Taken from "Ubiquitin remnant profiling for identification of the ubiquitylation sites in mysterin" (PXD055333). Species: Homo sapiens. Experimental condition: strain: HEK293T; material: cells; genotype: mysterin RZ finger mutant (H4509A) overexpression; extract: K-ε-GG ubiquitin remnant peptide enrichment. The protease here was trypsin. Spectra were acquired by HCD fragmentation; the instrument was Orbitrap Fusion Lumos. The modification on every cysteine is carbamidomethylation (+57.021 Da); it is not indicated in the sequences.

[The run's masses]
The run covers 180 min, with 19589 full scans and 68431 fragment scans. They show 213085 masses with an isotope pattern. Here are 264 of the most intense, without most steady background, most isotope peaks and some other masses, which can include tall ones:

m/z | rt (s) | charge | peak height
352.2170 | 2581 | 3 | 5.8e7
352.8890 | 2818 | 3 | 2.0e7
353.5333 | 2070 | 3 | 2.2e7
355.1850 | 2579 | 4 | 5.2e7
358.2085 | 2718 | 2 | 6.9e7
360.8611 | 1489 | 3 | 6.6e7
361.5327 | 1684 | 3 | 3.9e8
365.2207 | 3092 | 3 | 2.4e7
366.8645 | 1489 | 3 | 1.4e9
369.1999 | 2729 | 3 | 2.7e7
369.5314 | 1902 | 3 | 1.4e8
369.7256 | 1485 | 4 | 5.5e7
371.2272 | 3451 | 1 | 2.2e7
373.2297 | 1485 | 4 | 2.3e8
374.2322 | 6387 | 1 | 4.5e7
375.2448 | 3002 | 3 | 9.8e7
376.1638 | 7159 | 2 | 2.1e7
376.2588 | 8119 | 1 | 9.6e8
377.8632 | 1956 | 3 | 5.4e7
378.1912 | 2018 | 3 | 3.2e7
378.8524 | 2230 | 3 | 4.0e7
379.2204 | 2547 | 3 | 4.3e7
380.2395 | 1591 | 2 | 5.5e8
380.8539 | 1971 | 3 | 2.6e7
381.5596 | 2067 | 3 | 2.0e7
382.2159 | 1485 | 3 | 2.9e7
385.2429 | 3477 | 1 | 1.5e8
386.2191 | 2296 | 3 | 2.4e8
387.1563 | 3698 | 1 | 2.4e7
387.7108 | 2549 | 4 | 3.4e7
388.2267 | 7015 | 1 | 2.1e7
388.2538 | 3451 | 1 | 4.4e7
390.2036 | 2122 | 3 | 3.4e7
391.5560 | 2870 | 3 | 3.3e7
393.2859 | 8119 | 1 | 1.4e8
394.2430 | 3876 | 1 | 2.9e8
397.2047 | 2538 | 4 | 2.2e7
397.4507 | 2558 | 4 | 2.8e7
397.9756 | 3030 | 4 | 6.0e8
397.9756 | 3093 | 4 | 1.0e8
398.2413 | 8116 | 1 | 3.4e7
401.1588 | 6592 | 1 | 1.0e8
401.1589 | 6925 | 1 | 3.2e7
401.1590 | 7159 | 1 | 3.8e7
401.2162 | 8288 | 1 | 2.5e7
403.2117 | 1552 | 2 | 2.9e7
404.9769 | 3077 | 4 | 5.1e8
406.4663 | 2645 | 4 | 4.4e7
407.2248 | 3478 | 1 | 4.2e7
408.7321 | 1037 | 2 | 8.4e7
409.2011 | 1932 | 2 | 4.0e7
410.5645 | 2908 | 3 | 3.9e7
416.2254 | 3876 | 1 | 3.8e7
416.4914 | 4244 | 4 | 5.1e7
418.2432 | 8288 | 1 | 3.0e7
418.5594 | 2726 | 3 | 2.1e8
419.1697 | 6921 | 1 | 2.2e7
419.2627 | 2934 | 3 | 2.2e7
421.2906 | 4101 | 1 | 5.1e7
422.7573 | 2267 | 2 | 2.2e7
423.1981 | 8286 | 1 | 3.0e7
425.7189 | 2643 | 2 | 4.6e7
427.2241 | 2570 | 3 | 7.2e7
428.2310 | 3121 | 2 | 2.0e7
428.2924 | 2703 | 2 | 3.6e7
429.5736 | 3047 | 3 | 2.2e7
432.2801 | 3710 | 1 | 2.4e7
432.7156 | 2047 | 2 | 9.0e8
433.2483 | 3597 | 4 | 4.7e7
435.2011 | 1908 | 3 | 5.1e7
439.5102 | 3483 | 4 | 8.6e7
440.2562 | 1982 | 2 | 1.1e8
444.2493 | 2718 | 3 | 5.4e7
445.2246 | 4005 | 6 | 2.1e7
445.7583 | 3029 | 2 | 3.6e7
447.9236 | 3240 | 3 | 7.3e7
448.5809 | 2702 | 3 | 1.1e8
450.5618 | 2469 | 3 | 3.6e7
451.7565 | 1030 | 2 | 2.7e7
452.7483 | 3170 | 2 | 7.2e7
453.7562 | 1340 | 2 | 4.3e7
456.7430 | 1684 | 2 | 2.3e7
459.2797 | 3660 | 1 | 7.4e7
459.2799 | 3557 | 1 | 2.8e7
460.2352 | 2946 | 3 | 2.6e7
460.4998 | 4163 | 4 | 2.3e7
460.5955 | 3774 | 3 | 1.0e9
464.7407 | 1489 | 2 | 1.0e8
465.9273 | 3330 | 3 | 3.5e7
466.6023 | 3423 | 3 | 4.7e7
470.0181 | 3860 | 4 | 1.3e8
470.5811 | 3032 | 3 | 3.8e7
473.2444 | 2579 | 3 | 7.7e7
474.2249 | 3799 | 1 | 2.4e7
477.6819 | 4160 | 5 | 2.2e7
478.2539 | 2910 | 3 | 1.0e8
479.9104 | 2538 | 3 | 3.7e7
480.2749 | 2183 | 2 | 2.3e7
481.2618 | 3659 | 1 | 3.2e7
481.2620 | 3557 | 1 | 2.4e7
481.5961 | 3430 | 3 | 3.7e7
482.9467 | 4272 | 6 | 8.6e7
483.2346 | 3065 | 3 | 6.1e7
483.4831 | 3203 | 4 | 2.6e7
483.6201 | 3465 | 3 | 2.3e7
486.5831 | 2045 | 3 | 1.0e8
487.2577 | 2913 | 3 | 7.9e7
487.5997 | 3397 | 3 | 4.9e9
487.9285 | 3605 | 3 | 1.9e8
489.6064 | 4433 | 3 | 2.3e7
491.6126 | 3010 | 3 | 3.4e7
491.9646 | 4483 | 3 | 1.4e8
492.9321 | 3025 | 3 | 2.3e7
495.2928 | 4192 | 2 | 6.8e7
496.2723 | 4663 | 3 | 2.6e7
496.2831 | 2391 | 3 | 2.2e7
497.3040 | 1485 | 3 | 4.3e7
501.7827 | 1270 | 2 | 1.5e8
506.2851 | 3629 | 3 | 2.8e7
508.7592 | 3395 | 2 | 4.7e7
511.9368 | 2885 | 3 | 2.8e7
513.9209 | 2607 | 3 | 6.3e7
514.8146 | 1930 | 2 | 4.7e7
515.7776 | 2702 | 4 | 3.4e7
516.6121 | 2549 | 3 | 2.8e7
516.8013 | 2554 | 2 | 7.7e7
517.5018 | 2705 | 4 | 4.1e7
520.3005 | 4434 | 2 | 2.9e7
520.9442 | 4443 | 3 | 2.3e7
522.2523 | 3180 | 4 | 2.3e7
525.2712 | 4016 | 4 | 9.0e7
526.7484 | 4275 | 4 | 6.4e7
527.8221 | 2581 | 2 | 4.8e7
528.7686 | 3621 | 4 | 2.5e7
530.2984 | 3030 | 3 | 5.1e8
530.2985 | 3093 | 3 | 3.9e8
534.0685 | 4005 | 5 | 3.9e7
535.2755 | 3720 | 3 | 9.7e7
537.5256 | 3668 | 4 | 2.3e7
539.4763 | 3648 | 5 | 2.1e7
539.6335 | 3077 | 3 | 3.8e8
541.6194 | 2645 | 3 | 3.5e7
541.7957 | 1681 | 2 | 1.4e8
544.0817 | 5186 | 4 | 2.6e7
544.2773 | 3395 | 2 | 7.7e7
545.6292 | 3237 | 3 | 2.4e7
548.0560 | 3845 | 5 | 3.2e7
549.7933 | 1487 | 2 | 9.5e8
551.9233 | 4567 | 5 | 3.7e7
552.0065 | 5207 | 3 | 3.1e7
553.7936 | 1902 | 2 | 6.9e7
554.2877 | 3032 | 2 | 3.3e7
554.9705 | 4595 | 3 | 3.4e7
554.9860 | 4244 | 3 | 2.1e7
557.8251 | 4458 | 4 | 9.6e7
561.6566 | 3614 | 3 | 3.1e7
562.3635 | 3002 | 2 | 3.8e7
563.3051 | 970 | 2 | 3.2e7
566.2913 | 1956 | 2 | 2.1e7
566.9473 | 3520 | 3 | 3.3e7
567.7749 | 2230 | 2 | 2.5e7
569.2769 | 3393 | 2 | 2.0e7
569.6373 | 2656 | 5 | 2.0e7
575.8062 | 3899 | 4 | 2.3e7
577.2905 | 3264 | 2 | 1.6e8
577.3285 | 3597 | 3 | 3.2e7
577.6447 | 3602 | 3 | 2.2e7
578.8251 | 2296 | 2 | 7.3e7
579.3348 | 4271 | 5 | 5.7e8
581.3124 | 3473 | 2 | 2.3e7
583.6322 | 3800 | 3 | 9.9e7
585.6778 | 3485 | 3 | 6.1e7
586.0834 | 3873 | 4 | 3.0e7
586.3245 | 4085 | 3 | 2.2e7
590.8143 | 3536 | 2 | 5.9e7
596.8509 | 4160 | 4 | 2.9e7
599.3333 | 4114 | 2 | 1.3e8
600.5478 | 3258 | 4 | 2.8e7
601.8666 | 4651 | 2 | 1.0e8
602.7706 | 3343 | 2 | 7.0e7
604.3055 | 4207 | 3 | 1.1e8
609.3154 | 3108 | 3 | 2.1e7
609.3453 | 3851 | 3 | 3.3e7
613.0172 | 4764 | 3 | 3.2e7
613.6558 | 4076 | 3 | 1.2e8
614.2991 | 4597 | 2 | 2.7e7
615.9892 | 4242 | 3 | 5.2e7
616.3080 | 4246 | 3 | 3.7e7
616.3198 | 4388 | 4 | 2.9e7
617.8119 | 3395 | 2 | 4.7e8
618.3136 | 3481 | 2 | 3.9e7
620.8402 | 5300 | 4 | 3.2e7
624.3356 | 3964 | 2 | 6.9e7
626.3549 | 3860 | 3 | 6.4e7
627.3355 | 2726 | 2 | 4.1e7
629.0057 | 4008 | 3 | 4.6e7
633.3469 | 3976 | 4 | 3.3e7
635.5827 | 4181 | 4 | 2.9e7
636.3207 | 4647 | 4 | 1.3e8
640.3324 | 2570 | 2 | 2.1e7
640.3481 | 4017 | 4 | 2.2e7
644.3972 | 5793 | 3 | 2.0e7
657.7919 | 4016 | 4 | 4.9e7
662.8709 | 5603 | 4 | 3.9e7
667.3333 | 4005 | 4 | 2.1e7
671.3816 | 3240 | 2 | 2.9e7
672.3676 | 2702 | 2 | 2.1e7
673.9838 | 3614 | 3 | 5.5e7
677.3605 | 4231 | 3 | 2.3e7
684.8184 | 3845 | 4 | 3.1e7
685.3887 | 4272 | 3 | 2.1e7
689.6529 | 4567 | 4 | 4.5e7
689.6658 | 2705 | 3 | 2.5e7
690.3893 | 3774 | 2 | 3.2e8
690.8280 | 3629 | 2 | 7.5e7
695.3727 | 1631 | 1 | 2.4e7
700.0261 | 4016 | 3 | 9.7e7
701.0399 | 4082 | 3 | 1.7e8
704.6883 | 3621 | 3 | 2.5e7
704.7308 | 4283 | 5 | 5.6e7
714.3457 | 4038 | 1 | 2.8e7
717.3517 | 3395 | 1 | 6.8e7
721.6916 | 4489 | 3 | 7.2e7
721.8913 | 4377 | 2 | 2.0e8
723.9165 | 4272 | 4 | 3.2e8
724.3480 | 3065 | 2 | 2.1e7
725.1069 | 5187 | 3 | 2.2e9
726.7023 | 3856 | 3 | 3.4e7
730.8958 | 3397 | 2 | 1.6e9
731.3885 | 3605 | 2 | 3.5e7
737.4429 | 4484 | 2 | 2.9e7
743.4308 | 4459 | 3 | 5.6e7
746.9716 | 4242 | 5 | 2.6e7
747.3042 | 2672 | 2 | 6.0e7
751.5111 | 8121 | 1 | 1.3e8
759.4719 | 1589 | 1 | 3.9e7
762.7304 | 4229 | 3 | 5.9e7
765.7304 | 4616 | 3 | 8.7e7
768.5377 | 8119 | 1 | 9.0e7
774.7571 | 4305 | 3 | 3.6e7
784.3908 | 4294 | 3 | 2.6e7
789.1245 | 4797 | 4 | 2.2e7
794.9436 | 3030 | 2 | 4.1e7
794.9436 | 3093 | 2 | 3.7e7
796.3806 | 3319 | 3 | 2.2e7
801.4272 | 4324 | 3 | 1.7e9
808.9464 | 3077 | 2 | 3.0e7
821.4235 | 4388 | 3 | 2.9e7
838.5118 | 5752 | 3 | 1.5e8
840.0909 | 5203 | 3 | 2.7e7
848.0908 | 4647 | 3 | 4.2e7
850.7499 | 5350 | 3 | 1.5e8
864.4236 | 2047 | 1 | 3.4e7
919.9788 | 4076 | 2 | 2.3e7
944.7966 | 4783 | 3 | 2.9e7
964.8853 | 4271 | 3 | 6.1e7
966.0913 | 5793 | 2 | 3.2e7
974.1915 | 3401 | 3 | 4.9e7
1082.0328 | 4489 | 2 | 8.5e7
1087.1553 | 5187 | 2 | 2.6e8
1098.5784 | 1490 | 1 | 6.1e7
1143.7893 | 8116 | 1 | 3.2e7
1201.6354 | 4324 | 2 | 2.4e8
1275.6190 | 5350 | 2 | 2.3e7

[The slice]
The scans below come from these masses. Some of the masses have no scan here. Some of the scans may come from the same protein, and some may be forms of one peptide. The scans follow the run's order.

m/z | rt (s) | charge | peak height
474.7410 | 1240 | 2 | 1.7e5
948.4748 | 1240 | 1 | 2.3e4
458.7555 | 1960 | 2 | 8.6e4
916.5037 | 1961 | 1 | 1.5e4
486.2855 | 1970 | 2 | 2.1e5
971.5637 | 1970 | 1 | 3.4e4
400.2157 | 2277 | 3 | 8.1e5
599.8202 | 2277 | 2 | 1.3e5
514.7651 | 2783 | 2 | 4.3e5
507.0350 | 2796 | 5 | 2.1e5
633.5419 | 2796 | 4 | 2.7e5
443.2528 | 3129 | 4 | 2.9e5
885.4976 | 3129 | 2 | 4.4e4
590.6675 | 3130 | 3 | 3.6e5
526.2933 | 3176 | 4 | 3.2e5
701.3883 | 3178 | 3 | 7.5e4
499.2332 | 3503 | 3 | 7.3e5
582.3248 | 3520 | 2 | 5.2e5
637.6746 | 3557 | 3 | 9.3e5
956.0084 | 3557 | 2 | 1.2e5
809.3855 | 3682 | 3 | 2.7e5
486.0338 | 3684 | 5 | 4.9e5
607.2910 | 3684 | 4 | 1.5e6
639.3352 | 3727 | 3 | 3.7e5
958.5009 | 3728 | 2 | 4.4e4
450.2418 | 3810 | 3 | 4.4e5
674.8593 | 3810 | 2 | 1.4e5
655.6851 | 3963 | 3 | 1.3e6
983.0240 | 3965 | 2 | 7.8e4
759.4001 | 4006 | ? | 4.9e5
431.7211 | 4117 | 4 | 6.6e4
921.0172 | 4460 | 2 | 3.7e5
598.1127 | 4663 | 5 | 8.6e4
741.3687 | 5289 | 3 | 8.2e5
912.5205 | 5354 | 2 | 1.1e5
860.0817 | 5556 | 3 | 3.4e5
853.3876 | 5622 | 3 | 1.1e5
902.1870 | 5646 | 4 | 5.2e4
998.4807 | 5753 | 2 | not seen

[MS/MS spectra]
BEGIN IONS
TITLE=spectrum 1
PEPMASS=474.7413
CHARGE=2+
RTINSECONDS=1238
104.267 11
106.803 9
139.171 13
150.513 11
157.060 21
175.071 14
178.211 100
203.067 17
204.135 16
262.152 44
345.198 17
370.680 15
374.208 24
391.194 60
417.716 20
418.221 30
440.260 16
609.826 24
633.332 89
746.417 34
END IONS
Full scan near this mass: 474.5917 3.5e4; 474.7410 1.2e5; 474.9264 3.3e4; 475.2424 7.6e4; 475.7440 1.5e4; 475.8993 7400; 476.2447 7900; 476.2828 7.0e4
Ion assignments:
262.152,y2
391.194,y3
633.332,y4
746.417,y5
203.067,b2
175.071,a2
Peptide: SDIK(gg)ESR
How sure: 99%
Protein: Exosome complex exonuclease RRP44 (DIS3, Q9Y2L1)

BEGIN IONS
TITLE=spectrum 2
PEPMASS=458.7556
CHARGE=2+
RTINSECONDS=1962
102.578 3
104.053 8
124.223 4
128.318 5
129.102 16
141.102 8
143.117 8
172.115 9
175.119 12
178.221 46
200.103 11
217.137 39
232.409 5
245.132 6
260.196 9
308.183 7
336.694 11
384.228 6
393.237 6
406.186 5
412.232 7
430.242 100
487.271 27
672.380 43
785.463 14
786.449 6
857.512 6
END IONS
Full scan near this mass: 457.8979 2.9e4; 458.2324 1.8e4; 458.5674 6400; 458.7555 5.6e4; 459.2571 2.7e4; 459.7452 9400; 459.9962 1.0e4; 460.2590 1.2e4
Ion assignments:
175.119,y1
430.242,y4
672.380,y5
336.694,y5²⁺
785.463,y6
393.237,y6²⁺
245.132,b2
487.271,b3
412.232,y4-H2O
384.228,y6-H2O²⁺
217.137,a2
104.053,immonium M
Peptide: MLK(gg)PTGR
How sure: 98%
Protein: Exosome complex exonuclease RRP44 (DIS3, Q9Y2L1)

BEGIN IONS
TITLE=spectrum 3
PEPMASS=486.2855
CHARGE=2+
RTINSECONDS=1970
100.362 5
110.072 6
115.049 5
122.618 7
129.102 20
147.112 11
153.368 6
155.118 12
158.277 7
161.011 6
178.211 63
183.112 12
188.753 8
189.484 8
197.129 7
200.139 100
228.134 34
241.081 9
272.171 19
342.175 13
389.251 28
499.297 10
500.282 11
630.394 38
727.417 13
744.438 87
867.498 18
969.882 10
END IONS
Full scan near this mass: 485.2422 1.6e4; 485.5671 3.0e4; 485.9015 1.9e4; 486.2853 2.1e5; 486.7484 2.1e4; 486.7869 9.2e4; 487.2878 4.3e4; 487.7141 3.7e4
Ion assignments:
147.112,y1
389.251,y2
630.394,y4
744.438,y5
228.134,b2
342.175,b3
129.102,y1-H2O
499.297,y3-H2O
500.282,y3-NH3
727.417,y5-NH3
200.139,a2
Peptide: NLNLQK(gg)K
How sure: 98%
Protein: Dual specificity protein kinase TTK (TTK, P33981)

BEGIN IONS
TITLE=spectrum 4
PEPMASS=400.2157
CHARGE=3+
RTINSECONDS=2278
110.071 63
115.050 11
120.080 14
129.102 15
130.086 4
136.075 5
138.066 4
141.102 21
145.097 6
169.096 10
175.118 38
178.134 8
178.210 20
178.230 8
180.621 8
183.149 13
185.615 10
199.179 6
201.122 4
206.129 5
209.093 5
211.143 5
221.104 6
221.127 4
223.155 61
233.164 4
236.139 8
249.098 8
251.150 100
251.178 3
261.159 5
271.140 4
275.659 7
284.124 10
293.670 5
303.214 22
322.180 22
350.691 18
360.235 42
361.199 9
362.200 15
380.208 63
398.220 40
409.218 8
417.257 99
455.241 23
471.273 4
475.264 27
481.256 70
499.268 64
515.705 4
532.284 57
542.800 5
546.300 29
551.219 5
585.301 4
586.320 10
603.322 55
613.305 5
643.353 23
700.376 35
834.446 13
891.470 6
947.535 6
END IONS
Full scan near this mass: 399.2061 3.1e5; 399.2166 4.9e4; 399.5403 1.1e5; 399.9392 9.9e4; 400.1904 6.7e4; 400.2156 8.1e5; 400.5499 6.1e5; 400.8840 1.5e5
Ion assignments:
175.118,y1
417.257,y2
532.284,y3
603.322,y4
700.376,y5
350.691,y5²⁺
251.150,b2
398.220,b3
499.268,b4
380.208,b3-H2O
481.256,b4-H2O
223.155,a2
471.273,a4
141.102,int(PA-CO)
169.096,int(PA)
233.164,int(LF-CO)
261.159,int(LF)
284.124,int(PAD)
110.071,immonium H
120.080,immonium F
Peptide: HLFTPADK(gg)R
How sure: 99%
Protein: Exosome complex exonuclease RRP44 (DIS3, Q9Y2L1)

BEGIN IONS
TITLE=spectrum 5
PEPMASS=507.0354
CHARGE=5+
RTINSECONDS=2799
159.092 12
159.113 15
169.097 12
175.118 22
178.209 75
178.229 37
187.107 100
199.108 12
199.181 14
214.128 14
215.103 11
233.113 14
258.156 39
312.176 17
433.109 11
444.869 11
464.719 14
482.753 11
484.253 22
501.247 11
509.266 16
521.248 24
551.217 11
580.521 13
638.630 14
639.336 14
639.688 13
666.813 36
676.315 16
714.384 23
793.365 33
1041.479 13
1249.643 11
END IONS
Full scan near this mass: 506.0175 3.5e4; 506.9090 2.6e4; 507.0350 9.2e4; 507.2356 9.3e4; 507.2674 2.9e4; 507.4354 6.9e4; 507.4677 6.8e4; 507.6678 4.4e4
Ion assignments:
175.118,y1
312.176,y2
793.365,y6
1041.479,y8
521.248,y8²⁺
676.315,y10²⁺
215.103,b2
187.107,a2
Peptide: DVTNNQEK(gg)HFYTFTNEHHR
How sure: 90%
Protein: Exosome complex exonuclease RRP44 (DIS3, Q9Y2L1)

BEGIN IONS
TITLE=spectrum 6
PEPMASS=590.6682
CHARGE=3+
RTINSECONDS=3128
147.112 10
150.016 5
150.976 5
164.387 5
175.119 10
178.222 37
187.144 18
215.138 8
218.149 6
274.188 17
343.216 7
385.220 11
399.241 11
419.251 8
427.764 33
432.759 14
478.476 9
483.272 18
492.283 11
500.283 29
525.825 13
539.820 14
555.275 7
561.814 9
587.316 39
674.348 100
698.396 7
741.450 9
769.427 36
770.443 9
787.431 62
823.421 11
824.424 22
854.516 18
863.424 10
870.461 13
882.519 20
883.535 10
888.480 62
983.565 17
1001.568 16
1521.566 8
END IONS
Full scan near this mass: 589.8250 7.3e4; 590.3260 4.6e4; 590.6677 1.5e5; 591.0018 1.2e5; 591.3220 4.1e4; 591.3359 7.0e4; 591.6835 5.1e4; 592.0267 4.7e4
Ion assignments:
175.119,y1
274.188,y2
500.283,y4
587.316,y5
674.348,y6
787.431,y7
888.480,y8
1001.568,y9
698.396,b5
769.427,b6
385.220,b6²⁺
882.519,b7
983.565,b8
492.283,b8²⁺
432.759,b7-H2O²⁺
539.820,b9-H2O²⁺
854.516,a7
187.144,int(LT-CO)
215.138,int(LT)
Peptide: RIEK(gg)GALTLSSPEVR
How sure: 99%
Protein: Exosome complex exonuclease RRP44 (DIS3, Q9Y2L1)

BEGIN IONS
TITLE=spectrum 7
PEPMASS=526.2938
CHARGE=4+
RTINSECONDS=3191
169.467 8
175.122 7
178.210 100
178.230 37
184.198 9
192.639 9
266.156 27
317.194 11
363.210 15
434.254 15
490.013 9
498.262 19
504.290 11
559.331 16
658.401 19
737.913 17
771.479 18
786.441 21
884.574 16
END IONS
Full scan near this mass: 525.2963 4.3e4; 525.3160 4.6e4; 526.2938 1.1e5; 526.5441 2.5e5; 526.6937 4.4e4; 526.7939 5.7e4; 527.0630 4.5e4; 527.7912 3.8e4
Ion assignments:
175.122,y1
317.194,y3
559.331,y4
658.401,y5
771.479,y6
884.574,y7
737.913,y12²⁺
786.441,y13²⁺
266.156,b2
363.210,b3
434.254,b4
Peptide: KHPAPPPSNYEILVK(gg)AAR
How sure: 99%
Protein: Exosome complex exonuclease RRP44 (DIS3, Q9Y2L1)

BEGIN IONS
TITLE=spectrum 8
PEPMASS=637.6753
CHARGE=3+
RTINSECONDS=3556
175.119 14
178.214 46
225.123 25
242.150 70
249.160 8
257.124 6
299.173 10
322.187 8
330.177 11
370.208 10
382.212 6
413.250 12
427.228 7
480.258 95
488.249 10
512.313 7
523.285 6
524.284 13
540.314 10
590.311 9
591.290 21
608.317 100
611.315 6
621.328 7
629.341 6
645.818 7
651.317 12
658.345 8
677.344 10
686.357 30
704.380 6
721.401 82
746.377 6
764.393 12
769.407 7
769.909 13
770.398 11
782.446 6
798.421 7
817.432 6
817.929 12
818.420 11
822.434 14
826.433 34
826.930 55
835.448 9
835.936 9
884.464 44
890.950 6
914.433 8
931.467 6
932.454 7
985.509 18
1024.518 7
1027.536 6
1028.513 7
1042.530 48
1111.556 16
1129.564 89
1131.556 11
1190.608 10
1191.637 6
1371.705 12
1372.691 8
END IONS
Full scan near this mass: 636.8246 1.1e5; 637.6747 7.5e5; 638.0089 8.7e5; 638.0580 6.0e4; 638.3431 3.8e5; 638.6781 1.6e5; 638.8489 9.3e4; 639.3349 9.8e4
Ion assignments:
175.119,y1
322.187,y2
480.258,y4
608.317,y5
721.401,y6
884.464,y7
985.509,y8
1042.530,y9
1129.564,y10
1371.705,y11
686.357,y11²⁺
835.448,y14²⁺
242.150,b2
370.208,b3
427.228,b4
540.314,b5
782.446,b6
1027.536,b9
1190.608,b10
590.311,y5-H2O
591.290,y5-NH3
704.380,y6-NH3
1024.518,y9-H2O
1111.556,y10-H2O
677.344,y11-H2O²⁺
826.433,y14-H2O²⁺
826.930,y14-NH3²⁺
890.950,y15-NH3²⁺
225.123,b2-NH3
523.285,b5-NH3
257.124,int(QQ)
299.173,int(QGI)
330.177,int(K(gg)S)
413.250,int(GIK(gg))
488.249,int(K(gg)SGT)
Peptide: LQQGIK(gg)SGTYLQGTFR
How sure: 99%
Protein: Exosome complex exonuclease RRP44 (DIS3, Q9Y2L1)

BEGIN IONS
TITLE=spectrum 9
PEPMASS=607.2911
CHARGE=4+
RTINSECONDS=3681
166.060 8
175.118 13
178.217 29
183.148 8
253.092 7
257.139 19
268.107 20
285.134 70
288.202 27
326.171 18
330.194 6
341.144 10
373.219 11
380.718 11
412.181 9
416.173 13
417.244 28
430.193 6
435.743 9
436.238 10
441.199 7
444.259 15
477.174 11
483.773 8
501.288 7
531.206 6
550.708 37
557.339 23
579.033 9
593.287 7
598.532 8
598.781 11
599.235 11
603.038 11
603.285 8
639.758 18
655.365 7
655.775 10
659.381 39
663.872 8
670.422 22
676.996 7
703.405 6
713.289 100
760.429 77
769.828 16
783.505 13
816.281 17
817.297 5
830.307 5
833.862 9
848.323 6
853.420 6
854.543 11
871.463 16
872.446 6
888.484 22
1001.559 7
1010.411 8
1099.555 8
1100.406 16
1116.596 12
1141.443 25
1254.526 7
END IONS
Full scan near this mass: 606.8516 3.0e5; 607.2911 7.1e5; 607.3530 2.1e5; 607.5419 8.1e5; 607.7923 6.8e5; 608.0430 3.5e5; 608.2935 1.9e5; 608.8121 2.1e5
Ion assignments:
175.118,y1
288.202,y2
417.244,y3
659.381,y4
330.194,y4²⁺
760.429,y5
380.718,y5²⁺
888.484,y6
501.288,y7²⁺
1116.596,y8
663.872,y10²⁺
285.134,b2
416.173,b3
531.206,b4
848.323,b7
1100.406,b9
550.708,b9²⁺
599.235,b10²⁺
655.775,b11²⁺
713.289,b12²⁺
769.828,b13²⁺
833.862,b14²⁺
871.463,y6-NH3
435.743,y6-H2O²⁺
436.238,y6-NH3²⁺
830.307,b7-H2O
257.139,a2
603.038,p-NH3⁴⁺
253.092,int(HD)
326.171,int(DPI)
441.199,int(DPID)
603.285,p-NH3⁴⁺ 13C
Peptide: FHMDSETHDPIDLQTK(gg)ELR
How sure: 99%
Protein: Exosome complex exonuclease RRP44 (DIS3, Q9Y2L1)

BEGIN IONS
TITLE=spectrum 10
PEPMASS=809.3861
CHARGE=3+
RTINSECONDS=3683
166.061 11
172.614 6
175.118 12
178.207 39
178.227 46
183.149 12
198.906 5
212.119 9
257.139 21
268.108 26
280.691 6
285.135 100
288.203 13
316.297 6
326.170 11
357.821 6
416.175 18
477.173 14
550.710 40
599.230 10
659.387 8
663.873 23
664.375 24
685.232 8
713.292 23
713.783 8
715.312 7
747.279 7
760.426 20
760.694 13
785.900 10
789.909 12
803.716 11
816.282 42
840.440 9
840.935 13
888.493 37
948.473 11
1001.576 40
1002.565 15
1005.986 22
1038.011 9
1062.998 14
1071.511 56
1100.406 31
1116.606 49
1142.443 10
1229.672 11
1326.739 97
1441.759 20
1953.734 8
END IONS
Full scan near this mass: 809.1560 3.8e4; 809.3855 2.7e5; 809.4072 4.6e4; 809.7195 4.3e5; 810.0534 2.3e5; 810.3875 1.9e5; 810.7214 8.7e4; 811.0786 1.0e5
The same neutral mass as scan 9, at another charge and at about the same time. Shared peaks include that scan's b12²⁺, y1, y2, y4, y5, y6, y8 and y10²⁺.
Ion assignments:
175.118,y1
288.203,y2
659.387,y4
760.426,y5
888.493,y6
1001.576,y7
1116.606,y8
1229.672,y9
1326.739,y10
663.873,y10²⁺
1441.759,y11
789.909,y12²⁺
840.440,y13²⁺
948.473,y15²⁺
1005.986,y16²⁺
1071.511,y17²⁺
285.135,b2
416.175,b3
747.279,b6
1100.406,b9
550.710,b9²⁺
599.230,b10²⁺
713.292,b12²⁺
1062.998,y17-NH3²⁺
257.139,a2
803.716,p-NH3³⁺
326.170,int(DPI)
664.375,y10²⁺ 13C
840.935,y13²⁺ 13C
Peptide: FHMDSETHDPIDLQTK(gg)ELR
How sure: 99%
Protein: Exosome complex exonuclease RRP44 (DIS3, Q9Y2L1)

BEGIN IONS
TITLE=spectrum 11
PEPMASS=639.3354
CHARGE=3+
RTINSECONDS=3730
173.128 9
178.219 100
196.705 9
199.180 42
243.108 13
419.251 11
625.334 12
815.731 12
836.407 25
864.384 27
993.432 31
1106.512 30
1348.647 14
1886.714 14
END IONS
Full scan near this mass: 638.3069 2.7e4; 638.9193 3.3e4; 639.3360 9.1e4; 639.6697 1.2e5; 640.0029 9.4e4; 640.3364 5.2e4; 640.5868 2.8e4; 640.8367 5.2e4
Ion assignments:
864.384,y7
993.432,y8
1106.512,y9
1348.647,y10
836.407,y13-H2O²⁺
199.180,a2
243.108,int(QN)
Peptide: LIQNVK(gg)IENESDMIR
How sure: 90%
Protein: Syntaxin-binding protein 3 (STXBP3, O00186)

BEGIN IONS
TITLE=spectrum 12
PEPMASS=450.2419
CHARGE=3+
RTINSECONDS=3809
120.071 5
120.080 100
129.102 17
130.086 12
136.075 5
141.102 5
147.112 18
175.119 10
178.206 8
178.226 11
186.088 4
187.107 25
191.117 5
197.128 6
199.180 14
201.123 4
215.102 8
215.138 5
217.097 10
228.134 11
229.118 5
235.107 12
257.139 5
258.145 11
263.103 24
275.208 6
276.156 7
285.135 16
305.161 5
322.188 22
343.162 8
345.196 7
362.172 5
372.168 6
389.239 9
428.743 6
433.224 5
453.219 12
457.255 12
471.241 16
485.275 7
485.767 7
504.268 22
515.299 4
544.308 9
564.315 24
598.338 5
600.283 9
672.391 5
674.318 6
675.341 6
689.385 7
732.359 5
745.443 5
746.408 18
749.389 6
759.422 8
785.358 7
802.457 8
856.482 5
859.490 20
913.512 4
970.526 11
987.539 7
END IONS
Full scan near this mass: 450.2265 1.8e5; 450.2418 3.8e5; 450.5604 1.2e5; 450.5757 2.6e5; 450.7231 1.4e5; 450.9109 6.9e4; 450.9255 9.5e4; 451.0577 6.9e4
Ion assignments:
147.112,y1
276.156,y2
389.239,y3
504.268,y4
746.408,y5
859.490,y6
987.539,y7
263.103,b2
362.172,b3
129.102,y1-H2O
130.086,y1-NH3
258.145,y2-H2O
970.526,y7-NH3
485.275,y7-H2O²⁺
485.767,y7-NH3²⁺
235.107,a2
187.107,int(DV-CO)
201.123,int(DL-CO)
215.102,int(DV)
228.134,int(VQ)
229.118,int(DL)
343.162,int(DVQ)
120.080,immonium F
Peptide: FDVQLK(gg)DLEK
How sure: 99%
Protein: Small ribosomal subunit protein uS8 (RPS15A, P62244)
Apparently also in the isolation window: HFSVEGQLEFR, charge 3, m/z 450.23; its peaks: y1 175.119, b2 285.135, y2 322.188, b3 372.168, y4 564.315, y6 749.389, b7 785.358

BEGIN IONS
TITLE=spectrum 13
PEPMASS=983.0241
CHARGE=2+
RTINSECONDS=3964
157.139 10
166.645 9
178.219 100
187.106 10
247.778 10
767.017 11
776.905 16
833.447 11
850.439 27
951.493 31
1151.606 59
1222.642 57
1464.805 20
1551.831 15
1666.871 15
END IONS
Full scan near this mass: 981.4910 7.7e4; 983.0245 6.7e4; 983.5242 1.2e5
Ion assignments:
850.439,y7
951.493,y8
1151.606,y10
1222.642,y11
1464.805,y12
1551.831,y13
833.447,y14²⁺
187.106,b2
Peptide: SVINSK(gg)ASLTYAEAQLR
How sure: 99%
Protein: Exosome complex exonuclease RRP44 (DIS3, Q9Y2L1)

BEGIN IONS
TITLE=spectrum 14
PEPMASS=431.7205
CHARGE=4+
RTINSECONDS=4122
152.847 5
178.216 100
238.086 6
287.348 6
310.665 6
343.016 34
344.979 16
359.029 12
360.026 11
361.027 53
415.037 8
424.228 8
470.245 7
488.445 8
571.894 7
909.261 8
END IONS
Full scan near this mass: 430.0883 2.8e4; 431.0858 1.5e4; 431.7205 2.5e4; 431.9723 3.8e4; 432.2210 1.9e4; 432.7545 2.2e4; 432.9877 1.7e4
Ion assignments: no ion series assigned
Peptide: no confident match

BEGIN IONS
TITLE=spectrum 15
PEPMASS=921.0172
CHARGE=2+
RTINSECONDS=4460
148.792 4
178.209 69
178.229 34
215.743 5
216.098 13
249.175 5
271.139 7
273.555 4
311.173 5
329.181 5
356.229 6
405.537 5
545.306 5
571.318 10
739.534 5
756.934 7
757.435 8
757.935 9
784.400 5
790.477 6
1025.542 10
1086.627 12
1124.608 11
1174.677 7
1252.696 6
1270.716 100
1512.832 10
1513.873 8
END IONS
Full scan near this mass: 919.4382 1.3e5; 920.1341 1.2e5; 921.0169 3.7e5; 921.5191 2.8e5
Ion assignments:
1270.716,y12
329.181,b3
571.318,b4
1512.832,b13
1252.696,y12-H2O
311.173,b3-H2O
Peptide: NITK(gg)LKDEVKAASPGR
How sure: 60%
Close rivals: something else, 40%
Protein: RNA-binding protein 26 (RBM26, Q5T8P6), if the peptide is right

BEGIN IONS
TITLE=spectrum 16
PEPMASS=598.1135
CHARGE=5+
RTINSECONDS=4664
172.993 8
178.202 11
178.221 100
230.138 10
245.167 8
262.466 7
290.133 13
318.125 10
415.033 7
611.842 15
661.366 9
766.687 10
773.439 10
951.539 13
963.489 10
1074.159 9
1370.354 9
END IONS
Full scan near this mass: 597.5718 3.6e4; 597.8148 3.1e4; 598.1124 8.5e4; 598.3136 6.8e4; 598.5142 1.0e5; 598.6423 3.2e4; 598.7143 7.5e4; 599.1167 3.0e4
Ion assignments:
773.439,y7
611.842,y11²⁺
661.366,y12²⁺
318.125,b2
290.133,a2
Peptide: MWLGDDVK(gg)SKDYIVALQHPVTTDIK
How sure: 30%
Close rivals: MWLGDDVKSK(gg)DYIVALQHPVTTDIK, 30%; something else, 40%
Protein: Bifunctional UDP-N-acetylglucosamine 2-epimerase/N-acetylmannosamine kinase (GNE, Q9Y223), if the peptide is right

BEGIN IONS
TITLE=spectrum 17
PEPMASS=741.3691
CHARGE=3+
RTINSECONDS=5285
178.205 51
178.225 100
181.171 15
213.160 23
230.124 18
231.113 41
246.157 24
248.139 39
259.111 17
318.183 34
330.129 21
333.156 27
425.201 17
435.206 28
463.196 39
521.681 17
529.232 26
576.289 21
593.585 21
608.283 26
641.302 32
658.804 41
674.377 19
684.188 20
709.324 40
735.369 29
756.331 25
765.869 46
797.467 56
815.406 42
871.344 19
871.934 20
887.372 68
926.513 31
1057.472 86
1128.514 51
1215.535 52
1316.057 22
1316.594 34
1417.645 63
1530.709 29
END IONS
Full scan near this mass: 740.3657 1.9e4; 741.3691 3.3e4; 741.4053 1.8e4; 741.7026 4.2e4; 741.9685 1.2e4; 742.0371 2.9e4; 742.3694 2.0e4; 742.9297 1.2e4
Ion assignments:
246.157,y2
641.302,y5
756.331,y6
887.372,y7
1057.472,y9
529.232,y9²⁺
1128.514,y10
1215.535,y11
608.283,y11²⁺
1316.594,y12
658.804,y12²⁺
1417.645,y13
709.324,y13²⁺
1530.709,y14
765.869,y14²⁺
815.406,y15²⁺
871.934,y16²⁺
333.156,b3
259.111,b2-NH3
463.196,b4-NH3
576.289,b5-NH3
674.377,b6-H2O
248.139,a2
735.369,p-H2O³⁺
213.160,int(IV)
318.183,int(GFI)
330.129,int(EEA)
Peptide: QFGFIVLTTSAGIMDHEEAR
How sure: 99%
Protein: Small ribosomal subunit protein uS8 (RPS15A, P62244)

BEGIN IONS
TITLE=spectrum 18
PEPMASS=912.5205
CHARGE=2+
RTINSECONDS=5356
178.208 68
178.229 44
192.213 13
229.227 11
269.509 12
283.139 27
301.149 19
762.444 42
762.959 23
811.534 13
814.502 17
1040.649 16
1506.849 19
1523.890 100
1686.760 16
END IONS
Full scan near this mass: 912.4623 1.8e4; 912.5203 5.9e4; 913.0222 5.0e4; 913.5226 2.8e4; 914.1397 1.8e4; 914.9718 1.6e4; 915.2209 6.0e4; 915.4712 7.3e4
Ion assignments:
1040.649,y8
1523.890,y13
762.444,y13²⁺
301.149,b3
1506.849,y13-NH3
283.139,b3-H2O
Peptide: NSVPLSDALLNK(gg)LIGR
How sure: 60%
Close rivals: something else, 40%
Protein: Dual specificity protein kinase TTK (TTK, P33981), if the peptide is right

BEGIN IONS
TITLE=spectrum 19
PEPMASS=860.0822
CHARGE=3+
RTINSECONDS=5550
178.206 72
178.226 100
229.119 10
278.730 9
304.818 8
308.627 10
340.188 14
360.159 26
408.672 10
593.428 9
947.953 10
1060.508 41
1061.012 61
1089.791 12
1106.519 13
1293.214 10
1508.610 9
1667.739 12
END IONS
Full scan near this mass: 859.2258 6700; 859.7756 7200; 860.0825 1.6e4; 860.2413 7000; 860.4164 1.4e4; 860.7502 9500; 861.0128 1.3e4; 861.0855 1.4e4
Ion assignments:
1106.519,y8
1667.739,y13
1060.508,y17²⁺
229.119,b2
360.159,b3
340.188,int(PEL)
1061.012,y17²⁺ 13C
Peptide: IDMVPELLSSNLCSLK(gg)CDVDR
How sure: 90%
Protein: Exosome complex exonuclease RRP44 (DIS3, Q9Y2L1)

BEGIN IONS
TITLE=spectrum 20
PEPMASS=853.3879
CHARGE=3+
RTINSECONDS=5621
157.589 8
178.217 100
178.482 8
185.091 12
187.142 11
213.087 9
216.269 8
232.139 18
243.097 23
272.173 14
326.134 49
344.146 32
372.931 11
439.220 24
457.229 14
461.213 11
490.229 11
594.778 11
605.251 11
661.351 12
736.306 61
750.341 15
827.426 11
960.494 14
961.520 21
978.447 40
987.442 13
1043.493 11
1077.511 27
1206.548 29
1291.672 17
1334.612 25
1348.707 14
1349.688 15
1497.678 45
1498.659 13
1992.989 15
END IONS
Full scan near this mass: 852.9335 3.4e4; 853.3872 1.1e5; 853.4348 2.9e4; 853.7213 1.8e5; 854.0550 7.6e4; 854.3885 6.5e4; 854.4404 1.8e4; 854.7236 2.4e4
Ion assignments:
232.139,y2
461.213,y4
736.306,y7
978.447,y8
1077.511,y9
1206.548,y10
1334.612,y11
1497.678,y12
243.097,b2
344.146,b3
457.229,b4
594.778,y10-H2O²⁺
326.134,b3-H2O
439.220,b4-H2O
Peptide: (ac)-AETLEFNDVYQEVK(gg)GSMNDGR
How sure: 99%
Protein: FACT complex subunit SSRP1 (SSRP1, Q08945)

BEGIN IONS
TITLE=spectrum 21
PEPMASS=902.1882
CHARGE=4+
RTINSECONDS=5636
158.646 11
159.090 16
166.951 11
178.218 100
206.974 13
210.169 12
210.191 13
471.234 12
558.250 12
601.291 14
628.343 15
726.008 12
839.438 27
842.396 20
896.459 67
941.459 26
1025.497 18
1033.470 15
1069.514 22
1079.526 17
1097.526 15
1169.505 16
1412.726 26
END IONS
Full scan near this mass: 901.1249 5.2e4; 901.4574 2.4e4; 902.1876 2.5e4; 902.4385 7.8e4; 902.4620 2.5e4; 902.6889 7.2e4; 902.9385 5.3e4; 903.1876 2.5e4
Ion assignments:
628.343,y5
839.438,y7
896.459,y8
1025.497,y9
1097.526,y19²⁺
842.396,b8
941.459,b9
471.234,b9²⁺
1069.514,b10
1412.726,b13
558.250,int(EGK(gg)E)
159.090,immonium W
Peptide: ARGDLEEAVQMLVEGK(gg)EEGPAAWEGPNQDLPR
How sure: 90%
Protein: CUE domain-containing protein 2 (CUEDC2, Q9H467)

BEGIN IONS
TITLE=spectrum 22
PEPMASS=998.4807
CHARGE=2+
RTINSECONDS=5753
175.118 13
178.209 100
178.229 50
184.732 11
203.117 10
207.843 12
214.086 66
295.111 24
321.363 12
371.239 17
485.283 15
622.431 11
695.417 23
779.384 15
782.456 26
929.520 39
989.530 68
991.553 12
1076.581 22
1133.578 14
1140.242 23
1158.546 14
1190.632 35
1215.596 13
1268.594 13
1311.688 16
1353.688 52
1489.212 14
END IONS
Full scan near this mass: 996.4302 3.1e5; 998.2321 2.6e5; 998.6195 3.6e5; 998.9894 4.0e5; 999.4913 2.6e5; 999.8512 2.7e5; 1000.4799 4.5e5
Ion assignments: no ion series assigned
Peptide: unassigned
Some peaks fit a peptide that may have been co-isolated: ATENDIYNFFSPLNPVR, charge 2, m/z 998.99; its peaks: y1 175.118, y3 371.239, y4 485.283, y6 695.417, y7 782.456, y8 929.520, y10 1190.632, y11 1353.688

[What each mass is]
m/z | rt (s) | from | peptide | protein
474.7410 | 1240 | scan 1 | SDIK(gg)ESR | DIS3
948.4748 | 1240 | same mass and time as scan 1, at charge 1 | SDIK(gg)ESR | DIS3
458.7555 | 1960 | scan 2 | MLK(gg)PTGR | DIS3
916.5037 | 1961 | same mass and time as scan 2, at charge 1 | MLK(gg)PTGR | DIS3
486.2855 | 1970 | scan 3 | NLNLQK(gg)K | TTK
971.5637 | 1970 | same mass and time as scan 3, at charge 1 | NLNLQK(gg)K | TTK
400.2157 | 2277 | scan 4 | HLFTPADK(gg)R | DIS3
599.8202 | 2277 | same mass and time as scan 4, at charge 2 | HLFTPADK(gg)R | DIS3
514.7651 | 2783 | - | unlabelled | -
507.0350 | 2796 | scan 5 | DVTNNQEK(gg)HFYTFTNEHHR | DIS3
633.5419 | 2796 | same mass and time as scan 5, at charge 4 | DVTNNQEK(gg)HFYTFTNEHHR | DIS3
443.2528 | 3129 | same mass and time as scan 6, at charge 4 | RIEK(gg)GALTLSSPEVR | DIS3
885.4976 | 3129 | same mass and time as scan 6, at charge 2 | RIEK(gg)GALTLSSPEVR | DIS3
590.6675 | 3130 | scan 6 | RIEK(gg)GALTLSSPEVR | DIS3
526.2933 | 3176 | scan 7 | KHPAPPPSNYEILVK(gg)AAR | DIS3
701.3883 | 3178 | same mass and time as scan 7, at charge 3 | KHPAPPPSNYEILVK(gg)AAR | DIS3
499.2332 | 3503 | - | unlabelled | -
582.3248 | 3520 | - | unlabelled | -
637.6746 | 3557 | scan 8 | LQQGIK(gg)SGTYLQGTFR | DIS3
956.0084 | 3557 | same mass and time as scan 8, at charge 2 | LQQGIK(gg)SGTYLQGTFR | DIS3
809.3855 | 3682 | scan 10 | FHMDSETHDPIDLQTK(gg)ELR | DIS3
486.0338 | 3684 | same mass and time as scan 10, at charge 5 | FHMDSETHDPIDLQTK(gg)ELR | DIS3
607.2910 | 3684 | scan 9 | FHMDSETHDPIDLQTK(gg)ELR | DIS3
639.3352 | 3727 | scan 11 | LIQNVK(gg)IENESDMIR | STXBP3
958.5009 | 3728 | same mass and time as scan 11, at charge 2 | LIQNVK(gg)IENESDMIR | STXBP3
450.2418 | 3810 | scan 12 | FDVQLK(gg)DLEK | RPS15A
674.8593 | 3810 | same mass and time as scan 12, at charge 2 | FDVQLK(gg)DLEK | RPS15A
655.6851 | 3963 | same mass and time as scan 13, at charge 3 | SVINSK(gg)ASLTYAEAQLR | DIS3
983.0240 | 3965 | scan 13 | SVINSK(gg)ASLTYAEAQLR | DIS3
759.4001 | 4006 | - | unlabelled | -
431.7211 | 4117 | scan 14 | unlabelled | -
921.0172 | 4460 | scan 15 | NITK(gg)LKDEVKAASPGR (uncertain) | RBM26, if the peptide is right
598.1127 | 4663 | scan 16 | MWLGDDVK(gg)SKDYIVALQHPVTTDIK (only a guess) | GNE, if the peptide is right
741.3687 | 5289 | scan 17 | QFGFIVLTTSAGIMDHEEAR | RPS15A
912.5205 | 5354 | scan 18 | NSVPLSDALLNK(gg)LIGR (uncertain) | TTK, if the peptide is right
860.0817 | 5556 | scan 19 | IDMVPELLSSNLCSLK(gg)CDVDR | DIS3
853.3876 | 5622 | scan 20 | (ac)-AETLEFNDVYQEVK(gg)GSMNDGR | SSRP1
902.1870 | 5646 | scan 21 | ARGDLEEAVQMLVEGK(gg)EEGPAAWEGPNQDLPR | CUEDC2
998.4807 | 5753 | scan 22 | unlabelled | -

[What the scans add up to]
- Scans 1, 2, 4, 5, 6, 7, 8, 9, 10, 13 and 19: 10 peptides of Exosome complex exonuclease RRP44 (DIS3, Q9Y2L1). These scans cover residues 111-129, 237-252, 338-344, 363-369, 371-379, 537-557, 580-596, 624-657 and 690-707 of its 958 residues.
- Scans 12 and 17: 2 peptides of Small ribosomal subunit protein uS8 (RPS15A, P62244). These scans cover residues 79-88 and 98-117 of its 130 residues.